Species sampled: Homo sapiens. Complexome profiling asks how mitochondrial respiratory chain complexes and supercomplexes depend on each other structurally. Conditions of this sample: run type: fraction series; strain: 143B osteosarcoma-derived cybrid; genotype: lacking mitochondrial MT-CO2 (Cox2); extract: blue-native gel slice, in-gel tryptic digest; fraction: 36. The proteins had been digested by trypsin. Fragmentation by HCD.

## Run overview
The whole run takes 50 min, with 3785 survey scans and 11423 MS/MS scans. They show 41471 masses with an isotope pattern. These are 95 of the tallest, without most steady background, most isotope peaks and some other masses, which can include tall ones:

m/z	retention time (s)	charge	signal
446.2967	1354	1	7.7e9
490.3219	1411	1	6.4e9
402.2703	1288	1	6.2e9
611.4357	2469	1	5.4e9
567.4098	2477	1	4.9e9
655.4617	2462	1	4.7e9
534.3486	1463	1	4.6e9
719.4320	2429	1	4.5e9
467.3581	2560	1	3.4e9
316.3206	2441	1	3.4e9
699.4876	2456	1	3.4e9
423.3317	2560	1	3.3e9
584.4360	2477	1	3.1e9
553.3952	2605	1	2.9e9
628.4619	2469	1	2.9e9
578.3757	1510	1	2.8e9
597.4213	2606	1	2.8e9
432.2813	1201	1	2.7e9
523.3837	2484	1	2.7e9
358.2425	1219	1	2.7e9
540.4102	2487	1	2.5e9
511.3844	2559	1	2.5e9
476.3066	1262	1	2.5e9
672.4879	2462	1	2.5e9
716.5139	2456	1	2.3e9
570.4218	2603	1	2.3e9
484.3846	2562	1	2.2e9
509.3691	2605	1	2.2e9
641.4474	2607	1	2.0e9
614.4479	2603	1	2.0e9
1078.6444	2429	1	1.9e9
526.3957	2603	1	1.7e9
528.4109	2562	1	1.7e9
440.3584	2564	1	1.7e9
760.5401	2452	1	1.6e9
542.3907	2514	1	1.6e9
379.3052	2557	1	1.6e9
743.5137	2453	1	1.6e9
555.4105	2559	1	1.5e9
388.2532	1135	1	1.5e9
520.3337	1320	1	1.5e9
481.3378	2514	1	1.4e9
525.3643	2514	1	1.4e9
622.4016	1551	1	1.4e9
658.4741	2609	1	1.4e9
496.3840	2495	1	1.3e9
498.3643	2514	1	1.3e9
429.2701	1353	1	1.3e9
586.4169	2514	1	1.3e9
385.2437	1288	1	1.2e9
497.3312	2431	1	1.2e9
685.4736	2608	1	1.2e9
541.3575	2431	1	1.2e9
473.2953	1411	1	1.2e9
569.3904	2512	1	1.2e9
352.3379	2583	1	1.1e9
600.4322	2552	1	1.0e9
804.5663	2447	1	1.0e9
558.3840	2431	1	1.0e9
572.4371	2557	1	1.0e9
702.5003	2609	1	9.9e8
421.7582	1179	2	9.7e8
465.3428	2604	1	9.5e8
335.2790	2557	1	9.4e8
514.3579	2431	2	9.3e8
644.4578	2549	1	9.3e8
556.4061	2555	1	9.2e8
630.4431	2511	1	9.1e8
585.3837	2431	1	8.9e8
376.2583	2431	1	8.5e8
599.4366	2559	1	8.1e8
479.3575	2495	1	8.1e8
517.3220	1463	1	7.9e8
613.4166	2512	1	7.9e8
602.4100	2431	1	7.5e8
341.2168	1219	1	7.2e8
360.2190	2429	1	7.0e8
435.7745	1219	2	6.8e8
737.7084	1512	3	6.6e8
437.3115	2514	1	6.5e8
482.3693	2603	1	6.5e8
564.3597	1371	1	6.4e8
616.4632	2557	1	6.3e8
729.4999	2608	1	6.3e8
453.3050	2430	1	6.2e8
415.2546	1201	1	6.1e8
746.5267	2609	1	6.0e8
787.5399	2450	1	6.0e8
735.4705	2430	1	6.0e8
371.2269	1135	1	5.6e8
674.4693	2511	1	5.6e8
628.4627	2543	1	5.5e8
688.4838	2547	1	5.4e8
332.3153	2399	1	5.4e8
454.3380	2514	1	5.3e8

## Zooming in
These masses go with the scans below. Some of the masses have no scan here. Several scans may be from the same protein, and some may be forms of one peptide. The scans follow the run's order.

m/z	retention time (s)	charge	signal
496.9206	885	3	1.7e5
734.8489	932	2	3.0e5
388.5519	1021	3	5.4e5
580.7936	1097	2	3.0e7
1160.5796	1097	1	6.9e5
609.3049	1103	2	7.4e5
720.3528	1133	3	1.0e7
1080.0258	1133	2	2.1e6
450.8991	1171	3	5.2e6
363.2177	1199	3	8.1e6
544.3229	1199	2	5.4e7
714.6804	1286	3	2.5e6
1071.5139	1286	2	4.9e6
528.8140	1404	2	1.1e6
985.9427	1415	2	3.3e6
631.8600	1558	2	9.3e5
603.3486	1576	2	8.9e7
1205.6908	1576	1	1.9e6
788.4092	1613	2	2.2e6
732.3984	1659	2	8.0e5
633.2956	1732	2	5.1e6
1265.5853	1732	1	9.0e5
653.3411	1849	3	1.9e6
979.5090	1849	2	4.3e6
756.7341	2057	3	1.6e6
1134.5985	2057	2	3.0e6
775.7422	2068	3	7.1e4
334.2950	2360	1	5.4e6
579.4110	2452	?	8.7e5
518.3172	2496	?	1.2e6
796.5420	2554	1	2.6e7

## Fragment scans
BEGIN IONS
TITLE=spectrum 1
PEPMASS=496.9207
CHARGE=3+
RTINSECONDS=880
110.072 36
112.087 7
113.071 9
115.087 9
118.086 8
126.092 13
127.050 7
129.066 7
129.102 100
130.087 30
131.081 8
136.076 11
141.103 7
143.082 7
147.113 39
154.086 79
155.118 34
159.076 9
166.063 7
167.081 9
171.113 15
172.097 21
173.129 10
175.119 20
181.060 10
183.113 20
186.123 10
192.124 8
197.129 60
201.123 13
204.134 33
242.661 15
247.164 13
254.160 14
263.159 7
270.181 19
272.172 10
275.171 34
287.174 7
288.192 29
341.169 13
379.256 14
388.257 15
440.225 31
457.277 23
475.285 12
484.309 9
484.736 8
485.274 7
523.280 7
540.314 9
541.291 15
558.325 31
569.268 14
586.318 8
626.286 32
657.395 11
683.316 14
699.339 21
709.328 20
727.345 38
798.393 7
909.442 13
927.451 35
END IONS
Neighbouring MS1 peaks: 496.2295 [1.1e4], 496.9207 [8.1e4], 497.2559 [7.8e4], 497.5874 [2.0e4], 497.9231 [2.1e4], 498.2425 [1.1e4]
Peak identities: no assignments
Best match: no reliable match

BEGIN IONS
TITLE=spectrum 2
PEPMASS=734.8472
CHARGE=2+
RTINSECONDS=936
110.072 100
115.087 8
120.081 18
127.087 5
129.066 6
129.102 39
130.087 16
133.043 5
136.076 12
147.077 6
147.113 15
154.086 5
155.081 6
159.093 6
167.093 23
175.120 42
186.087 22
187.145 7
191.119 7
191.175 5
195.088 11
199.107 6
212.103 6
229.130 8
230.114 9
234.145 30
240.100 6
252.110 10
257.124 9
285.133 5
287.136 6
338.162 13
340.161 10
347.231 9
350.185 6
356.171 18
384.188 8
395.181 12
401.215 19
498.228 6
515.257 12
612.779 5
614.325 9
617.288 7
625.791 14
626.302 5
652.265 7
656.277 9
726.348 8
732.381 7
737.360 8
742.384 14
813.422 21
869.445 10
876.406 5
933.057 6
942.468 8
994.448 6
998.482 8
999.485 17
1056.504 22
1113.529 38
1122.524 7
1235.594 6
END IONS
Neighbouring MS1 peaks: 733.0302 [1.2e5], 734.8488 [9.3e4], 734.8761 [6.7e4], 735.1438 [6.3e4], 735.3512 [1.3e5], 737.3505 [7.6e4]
Peak identities: 110.072: immonium H | 120.081: immonium F | 175.120: y1 | 191.119: a2 | 212.103: int NP | 252.110: int HN | 285.133: int FH | 287.136: y2-NH3 | 338.162: b3-H2O | 356.171: b3 | 384.188: y3-NH3 | 401.215: y3 | 498.228: y4-NH3 | 515.257: y4 | 614.325: y5 | 617.288: y10-NH3++ | 625.791: y10++ | 656.277: b5 | 742.384: y6 | 813.422: y7 | 999.485: y8 | 1113.529: y9
Best match: AFHNE[+57.0215]AQVNPER
Match confidence: likely

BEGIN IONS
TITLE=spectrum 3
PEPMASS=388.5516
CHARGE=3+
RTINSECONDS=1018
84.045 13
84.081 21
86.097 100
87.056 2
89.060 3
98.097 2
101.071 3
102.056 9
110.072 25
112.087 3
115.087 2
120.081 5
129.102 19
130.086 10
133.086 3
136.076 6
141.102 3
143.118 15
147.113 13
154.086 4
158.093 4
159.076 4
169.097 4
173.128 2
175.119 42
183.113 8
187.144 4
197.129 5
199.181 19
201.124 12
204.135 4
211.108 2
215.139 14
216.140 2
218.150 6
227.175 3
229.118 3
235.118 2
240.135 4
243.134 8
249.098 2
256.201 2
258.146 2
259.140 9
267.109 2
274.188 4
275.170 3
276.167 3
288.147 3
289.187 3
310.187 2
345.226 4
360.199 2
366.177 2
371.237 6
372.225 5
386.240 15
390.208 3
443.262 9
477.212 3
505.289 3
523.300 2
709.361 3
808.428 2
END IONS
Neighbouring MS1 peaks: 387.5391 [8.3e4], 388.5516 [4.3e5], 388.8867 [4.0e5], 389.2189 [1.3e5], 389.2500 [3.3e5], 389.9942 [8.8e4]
Peak identities: 84.045: immonium E-H2O | 84.081: immonium K-NH3 | 86.097: immonium L/I | 102.056: immonium E | 110.072: immonium H | 129.102: y1-H2O | 130.086: y1-NH3 | 141.102: int PA-CO | 147.113: y1 | 169.097: int PA | 199.181: a2 | 201.124: y2-NH3 | 211.108: int EV-H2O | 215.139: int LE-CO | 216.140: int LE-CO isotope | 218.150: y2 | 227.175: b2 | 229.118: int EV | 235.118: int HP | 240.135: int PAA | 243.134: int LE | 289.187: y3 | 386.240: y4 | 523.300: y5 | 709.361: y6 | 808.428: y7
Best match: LLEVE[+57.0215]HPAAK
Match confidence: likely

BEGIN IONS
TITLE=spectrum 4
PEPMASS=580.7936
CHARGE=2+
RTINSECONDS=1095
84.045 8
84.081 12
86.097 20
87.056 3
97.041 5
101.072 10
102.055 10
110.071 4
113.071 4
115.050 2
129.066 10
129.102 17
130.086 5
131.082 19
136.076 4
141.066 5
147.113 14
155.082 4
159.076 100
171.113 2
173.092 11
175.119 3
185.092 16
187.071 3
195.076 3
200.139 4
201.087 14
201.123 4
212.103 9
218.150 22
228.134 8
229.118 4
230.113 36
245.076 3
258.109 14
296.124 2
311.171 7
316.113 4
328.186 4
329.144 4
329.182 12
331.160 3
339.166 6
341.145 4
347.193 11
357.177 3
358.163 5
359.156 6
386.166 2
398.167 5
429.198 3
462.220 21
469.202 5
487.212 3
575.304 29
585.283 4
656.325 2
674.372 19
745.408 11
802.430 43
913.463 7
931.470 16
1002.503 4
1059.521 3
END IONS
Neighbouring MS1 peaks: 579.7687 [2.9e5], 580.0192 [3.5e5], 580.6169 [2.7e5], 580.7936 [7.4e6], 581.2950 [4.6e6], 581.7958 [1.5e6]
Peak identities: 84.045: immonium E-H2O | 84.081: immonium K-NH3 | 86.097: immonium L/I | 101.072: int GA-CO | 102.055: immonium E | 129.066: int GA | 129.102: y1-H2O | 130.086: y1-NH3 | 131.082: a2 | 141.066: b2-H2O | 147.113: y1 | 159.076: b2 | 171.113: int AV | 173.092: int AE-CO | 187.071: int EG | 200.139: y2-H2O | 201.087: int AE | 201.123: y2-NH3 | 212.103: b3-H2O | 218.150: y2 | 228.134: int GAV | 229.118: int LD | 230.113: b3 | 245.076: int DE | 258.109: int GAE | 316.113: int DEA | 328.186: int VLD | 329.144: int AEGA | 329.182: y3-H2O | 331.160: a4 | 341.145: b4-H2O | 347.193: y3 | 357.177: int EGAV | 358.163: int LDE | 359.156: b4 | 398.167: b5-H2O | 429.198: int LDEA | 462.220: y4 | 469.202: b6-H2O | 487.212: b6 | 575.304: y5 | 674.372: y6 | 745.408: y7 | 802.430: y8 | 913.463: y9-H2O | 931.470: y9 | 1002.503: y10
Best match: TGAEGAVLDEAK
Match confidence: near certain

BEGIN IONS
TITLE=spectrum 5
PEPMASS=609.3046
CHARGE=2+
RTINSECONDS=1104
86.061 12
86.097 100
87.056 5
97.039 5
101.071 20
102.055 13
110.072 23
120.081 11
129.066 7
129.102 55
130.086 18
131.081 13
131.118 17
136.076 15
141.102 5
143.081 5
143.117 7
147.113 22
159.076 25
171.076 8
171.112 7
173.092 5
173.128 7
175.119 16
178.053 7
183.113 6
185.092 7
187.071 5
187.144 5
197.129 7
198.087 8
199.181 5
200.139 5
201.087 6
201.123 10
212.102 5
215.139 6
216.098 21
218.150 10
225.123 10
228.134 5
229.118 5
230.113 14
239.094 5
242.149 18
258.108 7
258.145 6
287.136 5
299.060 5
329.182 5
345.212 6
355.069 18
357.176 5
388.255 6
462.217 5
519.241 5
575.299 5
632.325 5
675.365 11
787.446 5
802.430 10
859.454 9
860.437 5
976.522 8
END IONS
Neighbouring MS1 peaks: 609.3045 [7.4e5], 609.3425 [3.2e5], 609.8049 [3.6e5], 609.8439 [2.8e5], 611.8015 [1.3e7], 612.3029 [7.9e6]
Against scan 4, this peptide measures about 57.02 Da heavier. Recurring here: that scan's b2, b3, y1 and y2. Shifted by that mass: scan 4's y4 to 519.241, y5 to 632.325, y7 to 802.430, y8 to 859.454.
Peak identities: 86.097: immonium L/I | 102.055: immonium E | 129.102: y1-H2O | 130.086: y1-NH3 | 131.081: a2 | 147.113: y1 | 159.076: b2 | 200.139: y2-H2O | 201.123: y2-NH3 | 212.102: b3-H2O | 218.150: y2 | 228.134: int GAV | 230.113: b3 | 258.108: int GAE | 329.182: y3-H2O | 357.176: int EGAV | 519.241: y4 | 632.325: y5 | 802.430: y7 | 859.454: y8
Best match: TGAEGAVLD[+57.0215]EAK
Match confidence: toss-up
Also possible: [+57.0215]-TGAEGAVLDEAK (long shot)

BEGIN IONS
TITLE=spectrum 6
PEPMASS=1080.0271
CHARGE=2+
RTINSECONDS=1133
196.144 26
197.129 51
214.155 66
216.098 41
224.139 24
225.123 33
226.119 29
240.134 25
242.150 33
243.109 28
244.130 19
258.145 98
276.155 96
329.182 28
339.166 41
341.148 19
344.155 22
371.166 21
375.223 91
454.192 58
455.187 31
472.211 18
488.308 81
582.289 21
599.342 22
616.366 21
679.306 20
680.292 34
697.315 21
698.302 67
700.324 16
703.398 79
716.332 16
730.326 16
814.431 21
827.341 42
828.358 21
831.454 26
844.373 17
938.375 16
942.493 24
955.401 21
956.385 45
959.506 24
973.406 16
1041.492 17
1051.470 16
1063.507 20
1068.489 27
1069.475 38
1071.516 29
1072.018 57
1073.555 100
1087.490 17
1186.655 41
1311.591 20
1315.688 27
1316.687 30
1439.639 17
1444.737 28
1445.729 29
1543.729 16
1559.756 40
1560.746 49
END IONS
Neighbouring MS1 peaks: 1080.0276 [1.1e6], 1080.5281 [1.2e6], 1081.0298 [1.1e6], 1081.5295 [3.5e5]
Peak identities: 214.155: a2 | 216.098: int QS | 224.139: b2-H2O | 225.123: b2-NH3 | 242.150: b2 | 243.109: int NQ | 244.130: int DK | 258.145: y2-H2O | 276.155: y2 | 329.182: a3 | 339.166: b3-H2O | 344.155: int QQS | 371.166: int NQQ | 375.223: y3 | 454.192: b4-H2O | 472.211: b4 | 488.308: y4 | 582.289: b5-H2O | 599.342: y5-NH3 | 616.366: y5 | 697.315: b6-H2O | 698.302: b6-NH3 | 703.398: y6 | 814.431: y7-NH3 | 827.341: b7-NH3 | 831.454: y7 | 844.373: b7 | 942.493: y8-NH3 | 955.401: b8-H2O | 956.385: b8-NH3 | 959.506: y8 | 973.406: b8 | 1068.489: b9-H2O | 1069.475: b9-NH3 | 1071.516: precursor-NH3++ | 1072.018: precursor-NH3++ isotope | 1073.555: y9 | 1186.655: y10 | 1311.591: b11-NH3 | 1315.688: y11 | 1316.687: y11 isotope | 1439.639: b12-NH3 | 1444.737: y12 | 1445.729: y12 isotope | 1559.756: y13 | 1560.746: y13 isotope
Best match: QLDDKDEEINQQSQLVEK
Match confidence: near certain

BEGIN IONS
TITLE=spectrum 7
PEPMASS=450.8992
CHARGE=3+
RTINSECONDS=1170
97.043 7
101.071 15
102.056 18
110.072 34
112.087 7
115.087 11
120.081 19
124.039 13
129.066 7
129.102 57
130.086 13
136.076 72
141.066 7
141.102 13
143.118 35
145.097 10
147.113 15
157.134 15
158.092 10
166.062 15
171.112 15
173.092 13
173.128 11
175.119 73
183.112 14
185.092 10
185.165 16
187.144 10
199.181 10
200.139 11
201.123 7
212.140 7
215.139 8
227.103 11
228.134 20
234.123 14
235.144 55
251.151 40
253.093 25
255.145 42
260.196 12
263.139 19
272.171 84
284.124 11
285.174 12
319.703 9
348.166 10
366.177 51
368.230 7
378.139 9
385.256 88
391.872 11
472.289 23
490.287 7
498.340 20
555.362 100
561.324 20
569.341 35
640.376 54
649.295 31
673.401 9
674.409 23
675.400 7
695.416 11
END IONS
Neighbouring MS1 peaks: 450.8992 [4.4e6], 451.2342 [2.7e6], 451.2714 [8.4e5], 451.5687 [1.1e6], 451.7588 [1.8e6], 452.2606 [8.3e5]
Peak identities: 102.056: immonium E | 110.072: immonium H | 112.087: immonium R-NH3 | 143.118: int GI-CO | 158.092: y1-NH3 | 171.112: int GI | 175.119: y1 | 227.103: int PE | 251.151: b2 | 253.093: int HD | 255.145: y2-NH3 | 272.171: y2 | 284.124: int PEG | 348.166: b3-H2O | 366.177: b3 | 368.230: y3-NH3 | 385.256: y3 | 498.340: y4 | 555.362: y5 | 649.295: b6 | 695.416: y7-CH4SO
Best match: LHDPEGM[+15.9949]GIIPR
Match confidence: near certain

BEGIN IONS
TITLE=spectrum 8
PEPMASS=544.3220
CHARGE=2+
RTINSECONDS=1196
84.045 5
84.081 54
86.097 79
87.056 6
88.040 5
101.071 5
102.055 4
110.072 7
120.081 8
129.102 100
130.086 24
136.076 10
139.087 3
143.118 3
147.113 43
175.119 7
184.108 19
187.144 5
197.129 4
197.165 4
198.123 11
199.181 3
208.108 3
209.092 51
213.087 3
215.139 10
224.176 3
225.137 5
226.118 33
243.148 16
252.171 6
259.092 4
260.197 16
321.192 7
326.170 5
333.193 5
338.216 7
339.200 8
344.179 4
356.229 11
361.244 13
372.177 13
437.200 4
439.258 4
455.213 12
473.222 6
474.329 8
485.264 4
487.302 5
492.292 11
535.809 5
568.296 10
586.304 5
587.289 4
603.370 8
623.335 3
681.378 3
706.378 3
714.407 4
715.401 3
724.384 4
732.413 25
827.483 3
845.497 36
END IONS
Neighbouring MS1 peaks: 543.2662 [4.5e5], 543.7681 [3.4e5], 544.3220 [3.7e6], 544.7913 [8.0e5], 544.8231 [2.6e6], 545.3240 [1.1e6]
Peak identities: 84.081: immonium K-NH3 | 86.097: immonium L/I | 88.040: immonium D | 129.102: y1-H2O | 130.086: y1-NH3 | 147.113: y1 | 260.197: y2 | 361.244: y3 | 474.329: y4 | 492.292: y9-NH3++ | 535.809: precursor-NH3++
Best match: SSKDVPLTIK
Match confidence: very likely

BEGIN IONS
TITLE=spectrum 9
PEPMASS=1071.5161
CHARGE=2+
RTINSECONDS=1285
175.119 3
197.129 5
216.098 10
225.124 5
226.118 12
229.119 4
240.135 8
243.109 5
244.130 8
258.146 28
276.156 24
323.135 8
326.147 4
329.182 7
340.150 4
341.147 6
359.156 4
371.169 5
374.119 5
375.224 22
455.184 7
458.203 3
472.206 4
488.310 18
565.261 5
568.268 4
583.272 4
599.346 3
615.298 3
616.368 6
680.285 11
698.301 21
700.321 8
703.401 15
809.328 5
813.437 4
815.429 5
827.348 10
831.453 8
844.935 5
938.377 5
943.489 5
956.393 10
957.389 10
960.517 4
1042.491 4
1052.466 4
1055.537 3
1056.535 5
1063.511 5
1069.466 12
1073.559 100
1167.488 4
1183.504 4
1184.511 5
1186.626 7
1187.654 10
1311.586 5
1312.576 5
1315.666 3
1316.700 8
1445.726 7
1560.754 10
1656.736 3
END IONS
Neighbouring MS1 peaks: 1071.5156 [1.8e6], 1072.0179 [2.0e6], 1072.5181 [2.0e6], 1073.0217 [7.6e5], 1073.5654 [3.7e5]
Relative to scan 6, this peptide measures about 17.02 Da lighter. Recurring here: that scan's y2, y3, y4, y5, y6, y7, y9 and y11. Moved by the same mass: scan 6's b2 to 225.124, b4 to 455.184, b7 to 827.348, b8 to 956.393.
Peak identities: 197.129: a2 | 216.098: int QS | 225.124: b2 | 229.119: int LD | 243.109: int NQ | 244.130: int DK | 258.146: y2-H2O | 276.156: y2 | 329.182: int SQL | 340.150: b3 | 359.156: int DDK | 371.169: int NQQ | 374.119: int DEE | 375.224: y3 | 455.184: b4 | 458.203: int NQQS | 488.310: y4 | 565.261: b5-H2O | 583.272: b5 | 599.346: y5-NH3 | 616.368: y5 | 680.285: b6-H2O | 698.301: b6 | 703.401: y6 | 809.328: b7-H2O | 813.437: y7-H2O | 827.348: b7 | 831.453: y7 | 938.377: b8-H2O | 956.393: b8 | 957.389: b8 isotope | 1055.537: y9-H2O | 1056.535: y9-NH3 | 1069.466: b9 | 1073.559: y9 | 1183.504: b10 | 1184.511: b10 isotope | 1186.626: y10 | 1311.586: b11 | 1315.666: y11
Best match: [-17.0265]-QLDDKDEEINQQSQLVEK
Match confidence: near certain

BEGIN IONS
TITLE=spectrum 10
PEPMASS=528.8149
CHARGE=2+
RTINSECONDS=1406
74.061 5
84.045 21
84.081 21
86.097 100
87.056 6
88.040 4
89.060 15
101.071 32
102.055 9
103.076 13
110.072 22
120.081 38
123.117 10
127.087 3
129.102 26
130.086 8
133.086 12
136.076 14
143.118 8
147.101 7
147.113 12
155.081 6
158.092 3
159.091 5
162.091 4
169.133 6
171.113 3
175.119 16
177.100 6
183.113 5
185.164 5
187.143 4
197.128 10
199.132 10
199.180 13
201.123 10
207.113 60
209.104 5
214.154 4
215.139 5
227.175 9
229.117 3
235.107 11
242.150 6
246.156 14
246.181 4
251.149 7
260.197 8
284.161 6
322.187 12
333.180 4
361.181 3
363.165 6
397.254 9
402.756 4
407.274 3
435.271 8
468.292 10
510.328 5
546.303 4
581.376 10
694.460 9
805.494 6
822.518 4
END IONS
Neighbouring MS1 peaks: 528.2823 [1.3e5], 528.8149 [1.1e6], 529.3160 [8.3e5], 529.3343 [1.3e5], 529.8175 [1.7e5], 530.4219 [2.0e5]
Peak identities: 84.045: immonium Q-NH3 | 84.081: immonium K-NH3 | 86.097: immonium L/I | 101.071: immonium Q | 110.072: immonium H | 120.081: immonium F | 129.102: y1-H2O | 130.086: y1-NH3 | 147.113: y1 | 199.180: int II-CO | 207.113: a2 | 209.104: int AH | 214.154: int QI-CO | 227.175: int II | 235.107: b2 | 242.150: int QI | 251.149: int HL | 260.197: y2 | 322.187: int IAH | 363.165: b3 | 397.254: y3 | 435.271: int IIAH | 468.292: y4 | 581.376: y5 | 694.460: y6 | 805.494: y7-NH3 | 822.518: y7
Best match: SFQIIAHLK
Match confidence: near certain

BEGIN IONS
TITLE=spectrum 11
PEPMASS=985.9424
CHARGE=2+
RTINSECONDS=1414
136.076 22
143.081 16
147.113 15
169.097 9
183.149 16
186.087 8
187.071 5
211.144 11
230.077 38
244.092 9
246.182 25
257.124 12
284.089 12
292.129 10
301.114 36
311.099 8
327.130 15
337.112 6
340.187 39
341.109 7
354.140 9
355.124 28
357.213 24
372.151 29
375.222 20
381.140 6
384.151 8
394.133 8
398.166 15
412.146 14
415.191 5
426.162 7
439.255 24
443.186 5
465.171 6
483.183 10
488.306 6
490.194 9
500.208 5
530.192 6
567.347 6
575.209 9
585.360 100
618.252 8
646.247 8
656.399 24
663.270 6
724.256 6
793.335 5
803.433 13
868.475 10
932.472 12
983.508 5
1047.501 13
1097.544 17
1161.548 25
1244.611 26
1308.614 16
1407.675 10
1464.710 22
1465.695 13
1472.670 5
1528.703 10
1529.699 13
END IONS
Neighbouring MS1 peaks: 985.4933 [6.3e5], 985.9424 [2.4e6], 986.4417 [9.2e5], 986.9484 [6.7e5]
Peak identities: 136.076: immonium Y | 143.081: b2 | 147.113: y1 | 169.097: int AP | 183.149: int PI-CO | 186.087: int AN | 187.071: int DA | 211.144: int PI | 230.077: int ND | 244.092: int DAG | 246.182: y2 | 257.124: b3 | 292.129: int AGY | 301.114: int AND | 340.187: int PIE | 354.140: b4-H2O | 355.124: b4-NH3 | 357.213: y3-H2O | 372.151: b4 | 375.222: y3 | 415.191: a5 | 426.162: b5-NH3 | 439.255: int PIEV | 443.186: b5 | 483.183: b6-NH3 | 488.306: y4 | 500.208: b6 | 567.347: y5-H2O | 585.360: y5 | 646.247: b7-NH3 | 656.399: y6 | 663.270: b7 | 803.433: y7 | 868.475: y8-CH4SO | 932.472: y8 | 983.508: y9-CH4SO | 1047.501: y9 | 1097.544: y10-CH4SO | 1161.548: y10 | 1244.611: y11-CH4SO | 1308.614: y11 | 1407.675: y12-CH4SO | 1528.703: y13 | 1529.699: y13 isotope
Best match: AANDAGYFNDEM[+15.9949]APIEVK
Match confidence: near certain

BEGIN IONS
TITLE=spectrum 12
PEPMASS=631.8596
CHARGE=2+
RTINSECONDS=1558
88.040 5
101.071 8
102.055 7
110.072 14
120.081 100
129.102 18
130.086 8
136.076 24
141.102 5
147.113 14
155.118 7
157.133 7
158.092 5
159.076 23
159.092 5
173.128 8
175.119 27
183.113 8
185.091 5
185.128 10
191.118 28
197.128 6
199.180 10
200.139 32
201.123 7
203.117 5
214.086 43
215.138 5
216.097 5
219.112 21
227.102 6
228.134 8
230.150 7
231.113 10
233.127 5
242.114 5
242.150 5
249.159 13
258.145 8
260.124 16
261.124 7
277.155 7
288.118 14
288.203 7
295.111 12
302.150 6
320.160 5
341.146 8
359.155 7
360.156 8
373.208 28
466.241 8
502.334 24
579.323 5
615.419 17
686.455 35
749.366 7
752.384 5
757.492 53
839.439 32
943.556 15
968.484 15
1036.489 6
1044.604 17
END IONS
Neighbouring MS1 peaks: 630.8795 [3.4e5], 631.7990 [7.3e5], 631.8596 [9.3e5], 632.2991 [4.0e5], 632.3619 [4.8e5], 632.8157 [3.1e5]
Peak identities: 120.081: immonium F | 158.092: y1-NH3 | 175.119: y1 | 191.118: a2 | 219.112: b2 | 288.203: y2 | 302.150: b3-H2O | 320.160: b3 | 341.146: int ATE[+57.0215]-H2O | 359.155: int ATE[+57.0215] | 502.334: y4 | 615.419: y5 | 686.455: y6 | 757.492: y7 | 943.556: y8 | 1044.604: y9
Best match: FATE[+57.0215]AAITILR
Match confidence: very likely

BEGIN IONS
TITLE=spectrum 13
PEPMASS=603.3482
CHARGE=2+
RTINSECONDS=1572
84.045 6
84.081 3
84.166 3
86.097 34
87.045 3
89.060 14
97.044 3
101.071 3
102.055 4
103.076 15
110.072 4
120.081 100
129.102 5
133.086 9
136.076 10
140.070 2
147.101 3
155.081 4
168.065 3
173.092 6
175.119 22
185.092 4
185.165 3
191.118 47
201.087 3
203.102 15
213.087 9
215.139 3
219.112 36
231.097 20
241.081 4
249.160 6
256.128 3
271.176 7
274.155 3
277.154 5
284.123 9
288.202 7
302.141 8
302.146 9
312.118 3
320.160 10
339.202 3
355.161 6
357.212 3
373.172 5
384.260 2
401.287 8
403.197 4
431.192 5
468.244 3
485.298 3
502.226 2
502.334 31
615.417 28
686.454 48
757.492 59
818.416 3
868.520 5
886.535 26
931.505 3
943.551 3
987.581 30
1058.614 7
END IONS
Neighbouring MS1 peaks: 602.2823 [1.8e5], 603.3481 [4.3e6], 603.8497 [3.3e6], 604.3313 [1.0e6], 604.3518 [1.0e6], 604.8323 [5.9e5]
Relative to scan 12, the neutral mass is about 57.02 Da lighter. The peaks in common include scan 12's b2, b3, y1, y2, y4, y5, y6 and y7. Shifted by that mass: that scan's y8 to 886.535, y9 to 987.581.
Peak identities: 84.045: immonium E-H2O | 86.097: immonium L/I | 102.055: immonium E | 120.081: immonium F | 155.081: int AT-H2O | 173.092: int AT | 175.119: y1 | 191.118: a2 | 201.087: int EA | 203.102: int TE-CO | 213.087: int TE-H2O | 215.139: int IT | 219.112: b2 | 231.097: int TE | 271.176: y2-NH3 | 288.202: y2 | 302.146: b3-H2O | 320.160: b3 | 357.212: int AAIT | 373.172: int ATEA | 384.260: y3-NH3 | 401.287: y3 | 431.192: b4-H2O | 502.226: b5-H2O | 502.334: y4 | 615.417: y5 | 686.454: y6 | 757.492: y7 | 868.520: y8-H2O | 886.535: y8 | 987.581: y9 | 1058.614: y10
Best match: FATEAAITILR
Match confidence: near certain

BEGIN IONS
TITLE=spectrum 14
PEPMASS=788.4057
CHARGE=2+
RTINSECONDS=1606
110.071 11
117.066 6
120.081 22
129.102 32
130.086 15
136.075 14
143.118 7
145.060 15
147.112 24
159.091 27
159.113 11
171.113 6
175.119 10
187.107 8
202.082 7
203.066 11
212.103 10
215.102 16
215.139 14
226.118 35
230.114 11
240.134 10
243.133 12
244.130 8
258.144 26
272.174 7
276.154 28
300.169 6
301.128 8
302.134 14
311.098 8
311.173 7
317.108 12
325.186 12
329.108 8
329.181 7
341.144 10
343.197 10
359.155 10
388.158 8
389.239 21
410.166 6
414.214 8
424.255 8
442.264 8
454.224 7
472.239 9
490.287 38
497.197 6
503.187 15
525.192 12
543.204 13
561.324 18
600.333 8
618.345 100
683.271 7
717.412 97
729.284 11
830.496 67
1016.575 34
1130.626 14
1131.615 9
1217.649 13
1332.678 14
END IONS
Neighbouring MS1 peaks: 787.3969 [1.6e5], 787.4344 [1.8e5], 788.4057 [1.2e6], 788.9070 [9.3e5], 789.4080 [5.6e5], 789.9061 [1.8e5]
Peak identities: 117.066: a2 | 129.102: y1-H2O | 130.086: y1-NH3 | 145.060: b2 | 147.112: y1 | 159.091: immonium W | 159.113: int SV-CO | 187.107: int SV | 202.082: int SN | 203.066: int DS | 212.103: int GAT-H2O | 215.102: int VD | 215.139: int TL | 226.118: b3-H2O | 230.114: int GAT | 243.133: int LE | 244.130: b3 | 258.144: y2-H2O | 272.174: int WI-CO | 276.154: y2 | 300.169: int WI | 301.128: int NW | 302.134: int SVD | 317.108: int DSN | 329.181: int VGAT | 341.144: b4-H2O | 343.197: int GATL | 359.155: b4 | 388.158: int SNW | 389.239: y3 | 414.214: int NWI | 490.287: y4 | 503.187: int DSNW | 543.204: b6-NH3 | 561.324: y5 | 600.333: y6-H2O | 618.345: y6 | 717.412: y7 | 729.284: b7-NH3 | 830.496: y8 | 1016.575: y9 | 1130.626: y10 | 1217.649: y11 | 1332.678: y12
Best match: GSVDSNWIVGATLEK
Match confidence: near certain

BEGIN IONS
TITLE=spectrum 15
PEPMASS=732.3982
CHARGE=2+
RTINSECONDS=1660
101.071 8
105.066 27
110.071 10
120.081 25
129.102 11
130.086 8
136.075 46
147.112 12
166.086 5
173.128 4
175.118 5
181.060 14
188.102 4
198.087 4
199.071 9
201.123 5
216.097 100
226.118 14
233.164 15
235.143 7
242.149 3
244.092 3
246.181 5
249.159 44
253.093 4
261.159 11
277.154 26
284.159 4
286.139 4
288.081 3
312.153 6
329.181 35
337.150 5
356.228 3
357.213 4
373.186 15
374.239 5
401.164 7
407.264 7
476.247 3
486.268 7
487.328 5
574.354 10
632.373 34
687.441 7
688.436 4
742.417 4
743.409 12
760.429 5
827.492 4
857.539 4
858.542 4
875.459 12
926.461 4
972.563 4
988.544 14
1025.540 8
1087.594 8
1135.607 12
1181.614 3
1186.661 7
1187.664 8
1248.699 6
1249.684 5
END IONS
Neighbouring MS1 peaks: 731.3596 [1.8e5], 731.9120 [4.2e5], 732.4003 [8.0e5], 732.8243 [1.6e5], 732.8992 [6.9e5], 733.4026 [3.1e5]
Peak identities: 101.071: immonium Q | 120.081: immonium F | 129.102: y1-H2O | 130.086: y1-NH3 | 147.112: y1 | 188.102: a2 | 198.087: b2-H2O | 199.071: b2-NH3 | 216.097: b2 | 226.118: int QP | 233.164: int LF-CO | 242.149: int QL | 244.092: int DQ | 261.159: int LF | 312.153: b3-NH3 | 329.181: b3 | 373.186: int PQF | 407.264: y3 | 476.247: b4 | 486.268: int PQFL | 632.373: y5 | 743.409: y6-NH3 | 760.429: y6 | 875.459: y7 | 988.544: y8 | 1135.607: y9 | 1248.699: y10
Best match: SQLFIDQPQFLK
Match confidence: near certain

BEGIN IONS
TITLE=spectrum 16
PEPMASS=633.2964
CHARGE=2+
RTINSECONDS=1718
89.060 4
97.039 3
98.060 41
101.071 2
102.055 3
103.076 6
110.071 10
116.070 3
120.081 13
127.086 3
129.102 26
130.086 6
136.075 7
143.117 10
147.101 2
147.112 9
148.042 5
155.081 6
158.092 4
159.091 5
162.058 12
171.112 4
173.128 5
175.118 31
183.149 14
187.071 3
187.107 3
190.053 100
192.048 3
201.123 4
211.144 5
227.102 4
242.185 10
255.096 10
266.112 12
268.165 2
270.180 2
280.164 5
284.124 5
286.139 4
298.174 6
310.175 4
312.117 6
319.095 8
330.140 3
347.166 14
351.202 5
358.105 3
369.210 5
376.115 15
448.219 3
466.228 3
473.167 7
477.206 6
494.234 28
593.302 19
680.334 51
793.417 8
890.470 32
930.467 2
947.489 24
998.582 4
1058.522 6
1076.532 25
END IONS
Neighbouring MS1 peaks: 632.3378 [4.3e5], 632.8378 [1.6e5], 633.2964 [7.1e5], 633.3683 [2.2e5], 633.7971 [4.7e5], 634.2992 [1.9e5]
Peak identities: 102.055: immonium E | 120.081: immonium F | 127.086: int GP-CO | 155.081: int GP | 158.092: y1-NH3 | 162.058: a1 | 173.128: int LS-CO | 175.118: y1 | 183.149: int PL-CO | 187.071: int EG | 187.107: int SV | 190.053: b1 | 201.123: int LS | 211.144: int PL | 255.096: b2-CH4SO | 266.112: int EGP-H2O | 268.165: int GPL | 280.164: int PLS-H2O | 284.124: int EGP | 298.174: int PLS | 312.117: b3-CH4SO | 319.095: b2 | 330.140: y3-NH3 | 347.166: y3 | 358.105: b3-H2O | 376.115: b3 | 473.167: b4 | 477.206: y4-NH3 | 494.234: y4 | 593.302: y5 | 680.334: y6 | 793.417: y7 | 890.470: y8 | 930.467: y9-NH3 | 947.489: y9 | 1058.522: y10-H2O | 1076.532: y10
Best match: [+42.0106]-M[+15.9949]EGPLSVFGDR
Match confidence: near certain

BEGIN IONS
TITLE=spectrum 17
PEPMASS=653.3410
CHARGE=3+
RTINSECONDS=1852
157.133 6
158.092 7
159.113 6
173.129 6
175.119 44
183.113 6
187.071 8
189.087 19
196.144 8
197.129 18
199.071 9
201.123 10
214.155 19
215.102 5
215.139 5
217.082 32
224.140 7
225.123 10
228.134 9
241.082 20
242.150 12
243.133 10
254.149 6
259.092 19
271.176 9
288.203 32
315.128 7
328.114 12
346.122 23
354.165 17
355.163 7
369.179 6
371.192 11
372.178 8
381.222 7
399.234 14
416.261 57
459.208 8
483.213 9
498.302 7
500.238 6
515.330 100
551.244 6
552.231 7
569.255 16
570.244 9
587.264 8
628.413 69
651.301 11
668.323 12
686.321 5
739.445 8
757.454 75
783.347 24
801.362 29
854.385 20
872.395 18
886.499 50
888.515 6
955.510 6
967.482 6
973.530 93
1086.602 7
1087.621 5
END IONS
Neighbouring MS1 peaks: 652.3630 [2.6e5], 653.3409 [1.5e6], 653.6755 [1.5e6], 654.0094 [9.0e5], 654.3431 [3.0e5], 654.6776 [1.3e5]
Peak identities: 158.092: y1-NH3 | 173.129: int LS-CO | 175.119: y1 | 183.113: int LS-H2O | 187.071: int DA | 189.087: int ES-CO | 199.071: int ES-H2O | 201.123: int LS | 214.155: a2 | 215.102: int VD | 215.139: int LE-CO | 217.082: int ES | 224.140: b2-H2O | 225.123: b2-NH3 | 228.134: int VQ | 241.082: int EE-H2O | 242.150: b2 | 243.133: int LE | 259.092: int EE | 271.176: y2-NH3 | 288.203: y2 | 328.114: int EES-H2O | 346.122: int EES | 354.165: b3-NH3 | 371.192: b3 | 372.178: int LEE | 399.234: y3-NH3 | 416.261: y3 | 459.208: int LEES | 483.213: b4-NH3 | 498.302: y4-NH3 | 500.238: b4 | 515.330: y4 | 569.255: b5-H2O | 570.244: b5-NH3 | 587.264: b5 | 628.413: y5 | 668.323: b6-H2O | 739.445: y6-H2O | 757.454: y6 | 783.347: b7-H2O | 801.362: b7 | 854.385: b8-H2O | 872.395: b8 | 886.499: y7 | 973.530: y8
Best match: QLEESVDALSEELVQLR
Match confidence: near certain

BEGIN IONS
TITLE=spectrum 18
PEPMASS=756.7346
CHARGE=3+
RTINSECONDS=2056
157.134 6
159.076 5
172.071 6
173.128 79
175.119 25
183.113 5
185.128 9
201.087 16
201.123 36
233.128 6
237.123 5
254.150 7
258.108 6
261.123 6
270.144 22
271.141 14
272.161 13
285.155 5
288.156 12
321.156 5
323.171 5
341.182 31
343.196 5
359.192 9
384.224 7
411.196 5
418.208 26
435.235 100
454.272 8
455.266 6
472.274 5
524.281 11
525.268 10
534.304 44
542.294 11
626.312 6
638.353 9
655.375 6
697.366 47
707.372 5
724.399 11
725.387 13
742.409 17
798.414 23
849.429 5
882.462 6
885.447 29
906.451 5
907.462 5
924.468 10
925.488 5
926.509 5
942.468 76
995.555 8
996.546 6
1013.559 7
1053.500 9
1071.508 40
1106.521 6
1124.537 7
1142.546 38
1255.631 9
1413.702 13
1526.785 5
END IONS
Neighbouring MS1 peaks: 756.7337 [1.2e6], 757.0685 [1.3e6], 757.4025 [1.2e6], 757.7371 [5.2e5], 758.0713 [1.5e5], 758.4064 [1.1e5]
Peak identities: 157.134: int AL-CO | 159.076: int SA | 172.071: int GN | 173.128: a2 | 175.119: y1 | 183.113: b2-H2O | 185.128: int AL | 201.087: int AE | 201.123: b2 | 233.128: int PY-CO | 254.150: int LSA-H2O | 258.108: int AEG | 261.123: int PY | 270.144: b3-H2O | 271.141: int GNV | 272.161: int LSA | 285.155: int LGN | 288.156: b3 | 321.156: y2-NH3 | 341.182: b4-H2O | 343.196: int SALA | 359.192: b4 | 384.224: int LGNV | 418.208: y3-NH3 | 435.235: y3 | 472.274: b5 | 534.304: y4 | 626.312: b7-NH3 | 697.366: y5 | 724.399: b8-H2O | 725.387: b8-NH3 | 742.409: b8 | 798.414: y6 | 885.447: y7 | 942.468: y8 | 995.555: b11-H2O | 1013.559: b11 | 1053.500: y9-H2O | 1071.508: y9 | 1124.537: y10-H2O | 1142.546: y10 | 1255.631: y11 | 1413.702: y13 | 1526.785: y14
Best match: SLSALGNVISALAEGSTYVPYR
Match confidence: near certain

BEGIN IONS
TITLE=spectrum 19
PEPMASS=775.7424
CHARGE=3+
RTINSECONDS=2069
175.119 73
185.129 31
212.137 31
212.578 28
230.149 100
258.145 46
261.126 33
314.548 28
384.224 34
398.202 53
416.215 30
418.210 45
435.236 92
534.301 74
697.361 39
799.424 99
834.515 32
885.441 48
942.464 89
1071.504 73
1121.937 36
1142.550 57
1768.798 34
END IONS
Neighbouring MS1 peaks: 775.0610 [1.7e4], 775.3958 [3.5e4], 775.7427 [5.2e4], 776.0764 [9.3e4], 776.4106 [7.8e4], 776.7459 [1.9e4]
Relative to scan 18, this peptide measures about 57.02 Da heavier. Shared peaks include scan 18's y1, y3, y4, y5, y7, y8, y9 and y10. Shifted by that mass: that scan's b2 to 258.145, b4 to 416.215, b8 to 799.424.
Peak identities: 175.119: y1 | 185.129: int AL | 230.149: a2 | 258.145: b2 | 384.224: int LGNV | 398.202: b4-H2O | 416.215: b4 | 418.210: y3-NH3 | 435.236: y3 | 534.301: y4 | 697.361: y5 | 799.424: b8 | 885.441: y7 | 942.464: y8 | 1071.504: y9 | 1142.550: y10
Best match: [+57.0215]-SLSALGNVISALAEGSTYVPYR
Match confidence: likely

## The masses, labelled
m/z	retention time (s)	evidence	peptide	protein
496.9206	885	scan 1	not assigned	-
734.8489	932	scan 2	AFHNE[+57.0215]AQVNPER (uncertain)	TCP1, if the peptide is right
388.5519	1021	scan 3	LLEVE[+57.0215]HPAAK (uncertain)	TCP1, if the peptide is right
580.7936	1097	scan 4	TGAEGAVLDEAK	KIF5B (or a close relative)
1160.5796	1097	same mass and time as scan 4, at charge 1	TGAEGAVLDEAK	KIF5B (or a close relative)
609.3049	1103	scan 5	TGAEGAVLD[+57.0215]EAK (uncertain)	KIF5B (or a close relative), if the peptide is right
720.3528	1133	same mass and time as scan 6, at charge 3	QLDDKDEEINQQSQLVEK	KIF5B
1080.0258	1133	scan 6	QLDDKDEEINQQSQLVEK	KIF5B
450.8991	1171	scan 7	LHDPEGM[+15.9949]GIIPR	KIF5B
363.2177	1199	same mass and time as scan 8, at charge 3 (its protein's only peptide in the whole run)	SSKDVPLTIK	GBA1 (rests on one peptide)
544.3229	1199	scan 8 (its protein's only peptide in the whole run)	SSKDVPLTIK	GBA1 (rests on one peptide)
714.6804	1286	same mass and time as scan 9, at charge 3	[-17.0265]-QLDDKDEEINQQSQLVEK	KIF5B
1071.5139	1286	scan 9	[-17.0265]-QLDDKDEEINQQSQLVEK	KIF5B
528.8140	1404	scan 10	SFQIIAHLK	IKBIP
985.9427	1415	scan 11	AANDAGYFNDEM[+15.9949]APIEVK	ACAA2
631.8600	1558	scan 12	FATE[+57.0215]AAITILR	TCP1
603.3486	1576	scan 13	FATEAAITILR	TCP1
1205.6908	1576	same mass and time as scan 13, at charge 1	FATEAAITILR	TCP1
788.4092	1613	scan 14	GSVDSNWIVGATLEK	TOMM40
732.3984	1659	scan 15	SQLFIDQPQFLK	TENM3
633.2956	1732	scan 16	[+42.0106]-M[+15.9949]EGPLSVFGDR	TCP1
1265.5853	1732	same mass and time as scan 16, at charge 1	[+42.0106]-M[+15.9949]EGPLSVFGDR	TCP1
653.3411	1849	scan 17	QLEESVDALSEELVQLR	KIF5B
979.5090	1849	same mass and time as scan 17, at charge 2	QLEESVDALSEELVQLR	KIF5B
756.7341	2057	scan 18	SLSALGNVISALAEGSTYVPYR	KIF5B
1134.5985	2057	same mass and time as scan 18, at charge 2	SLSALGNVISALAEGSTYVPYR	KIF5B
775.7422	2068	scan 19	[+57.0215]-SLSALGNVISALAEGSTYVPYR (uncertain)	KIF5B, if the peptide is right
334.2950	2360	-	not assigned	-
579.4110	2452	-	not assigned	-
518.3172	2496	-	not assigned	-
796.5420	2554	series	likely a PEG-type polymer or detergent, one of a series 44.026 Da apart in neutral mass	-

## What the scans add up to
- Scans 4, 6, 7, 9, 17 and 18: 5 peptides of Kinesin-1 heavy chain (KIF5B, P33176). These scans cover residues 99-110, 241-252, 257-278, 431-448 and 659-675 of its 963 residues. 1 of the peptides could also come from a close relative. Scans 5 and 19 may belong here too.
- Scans 12, 13 and 16: 2 peptides of T-complex protein 1 subunit alpha (TCP1, P17987). These scans cover residues 1-11 and 516-526 of its 556 residues. Scans 2 and 3 may belong here too.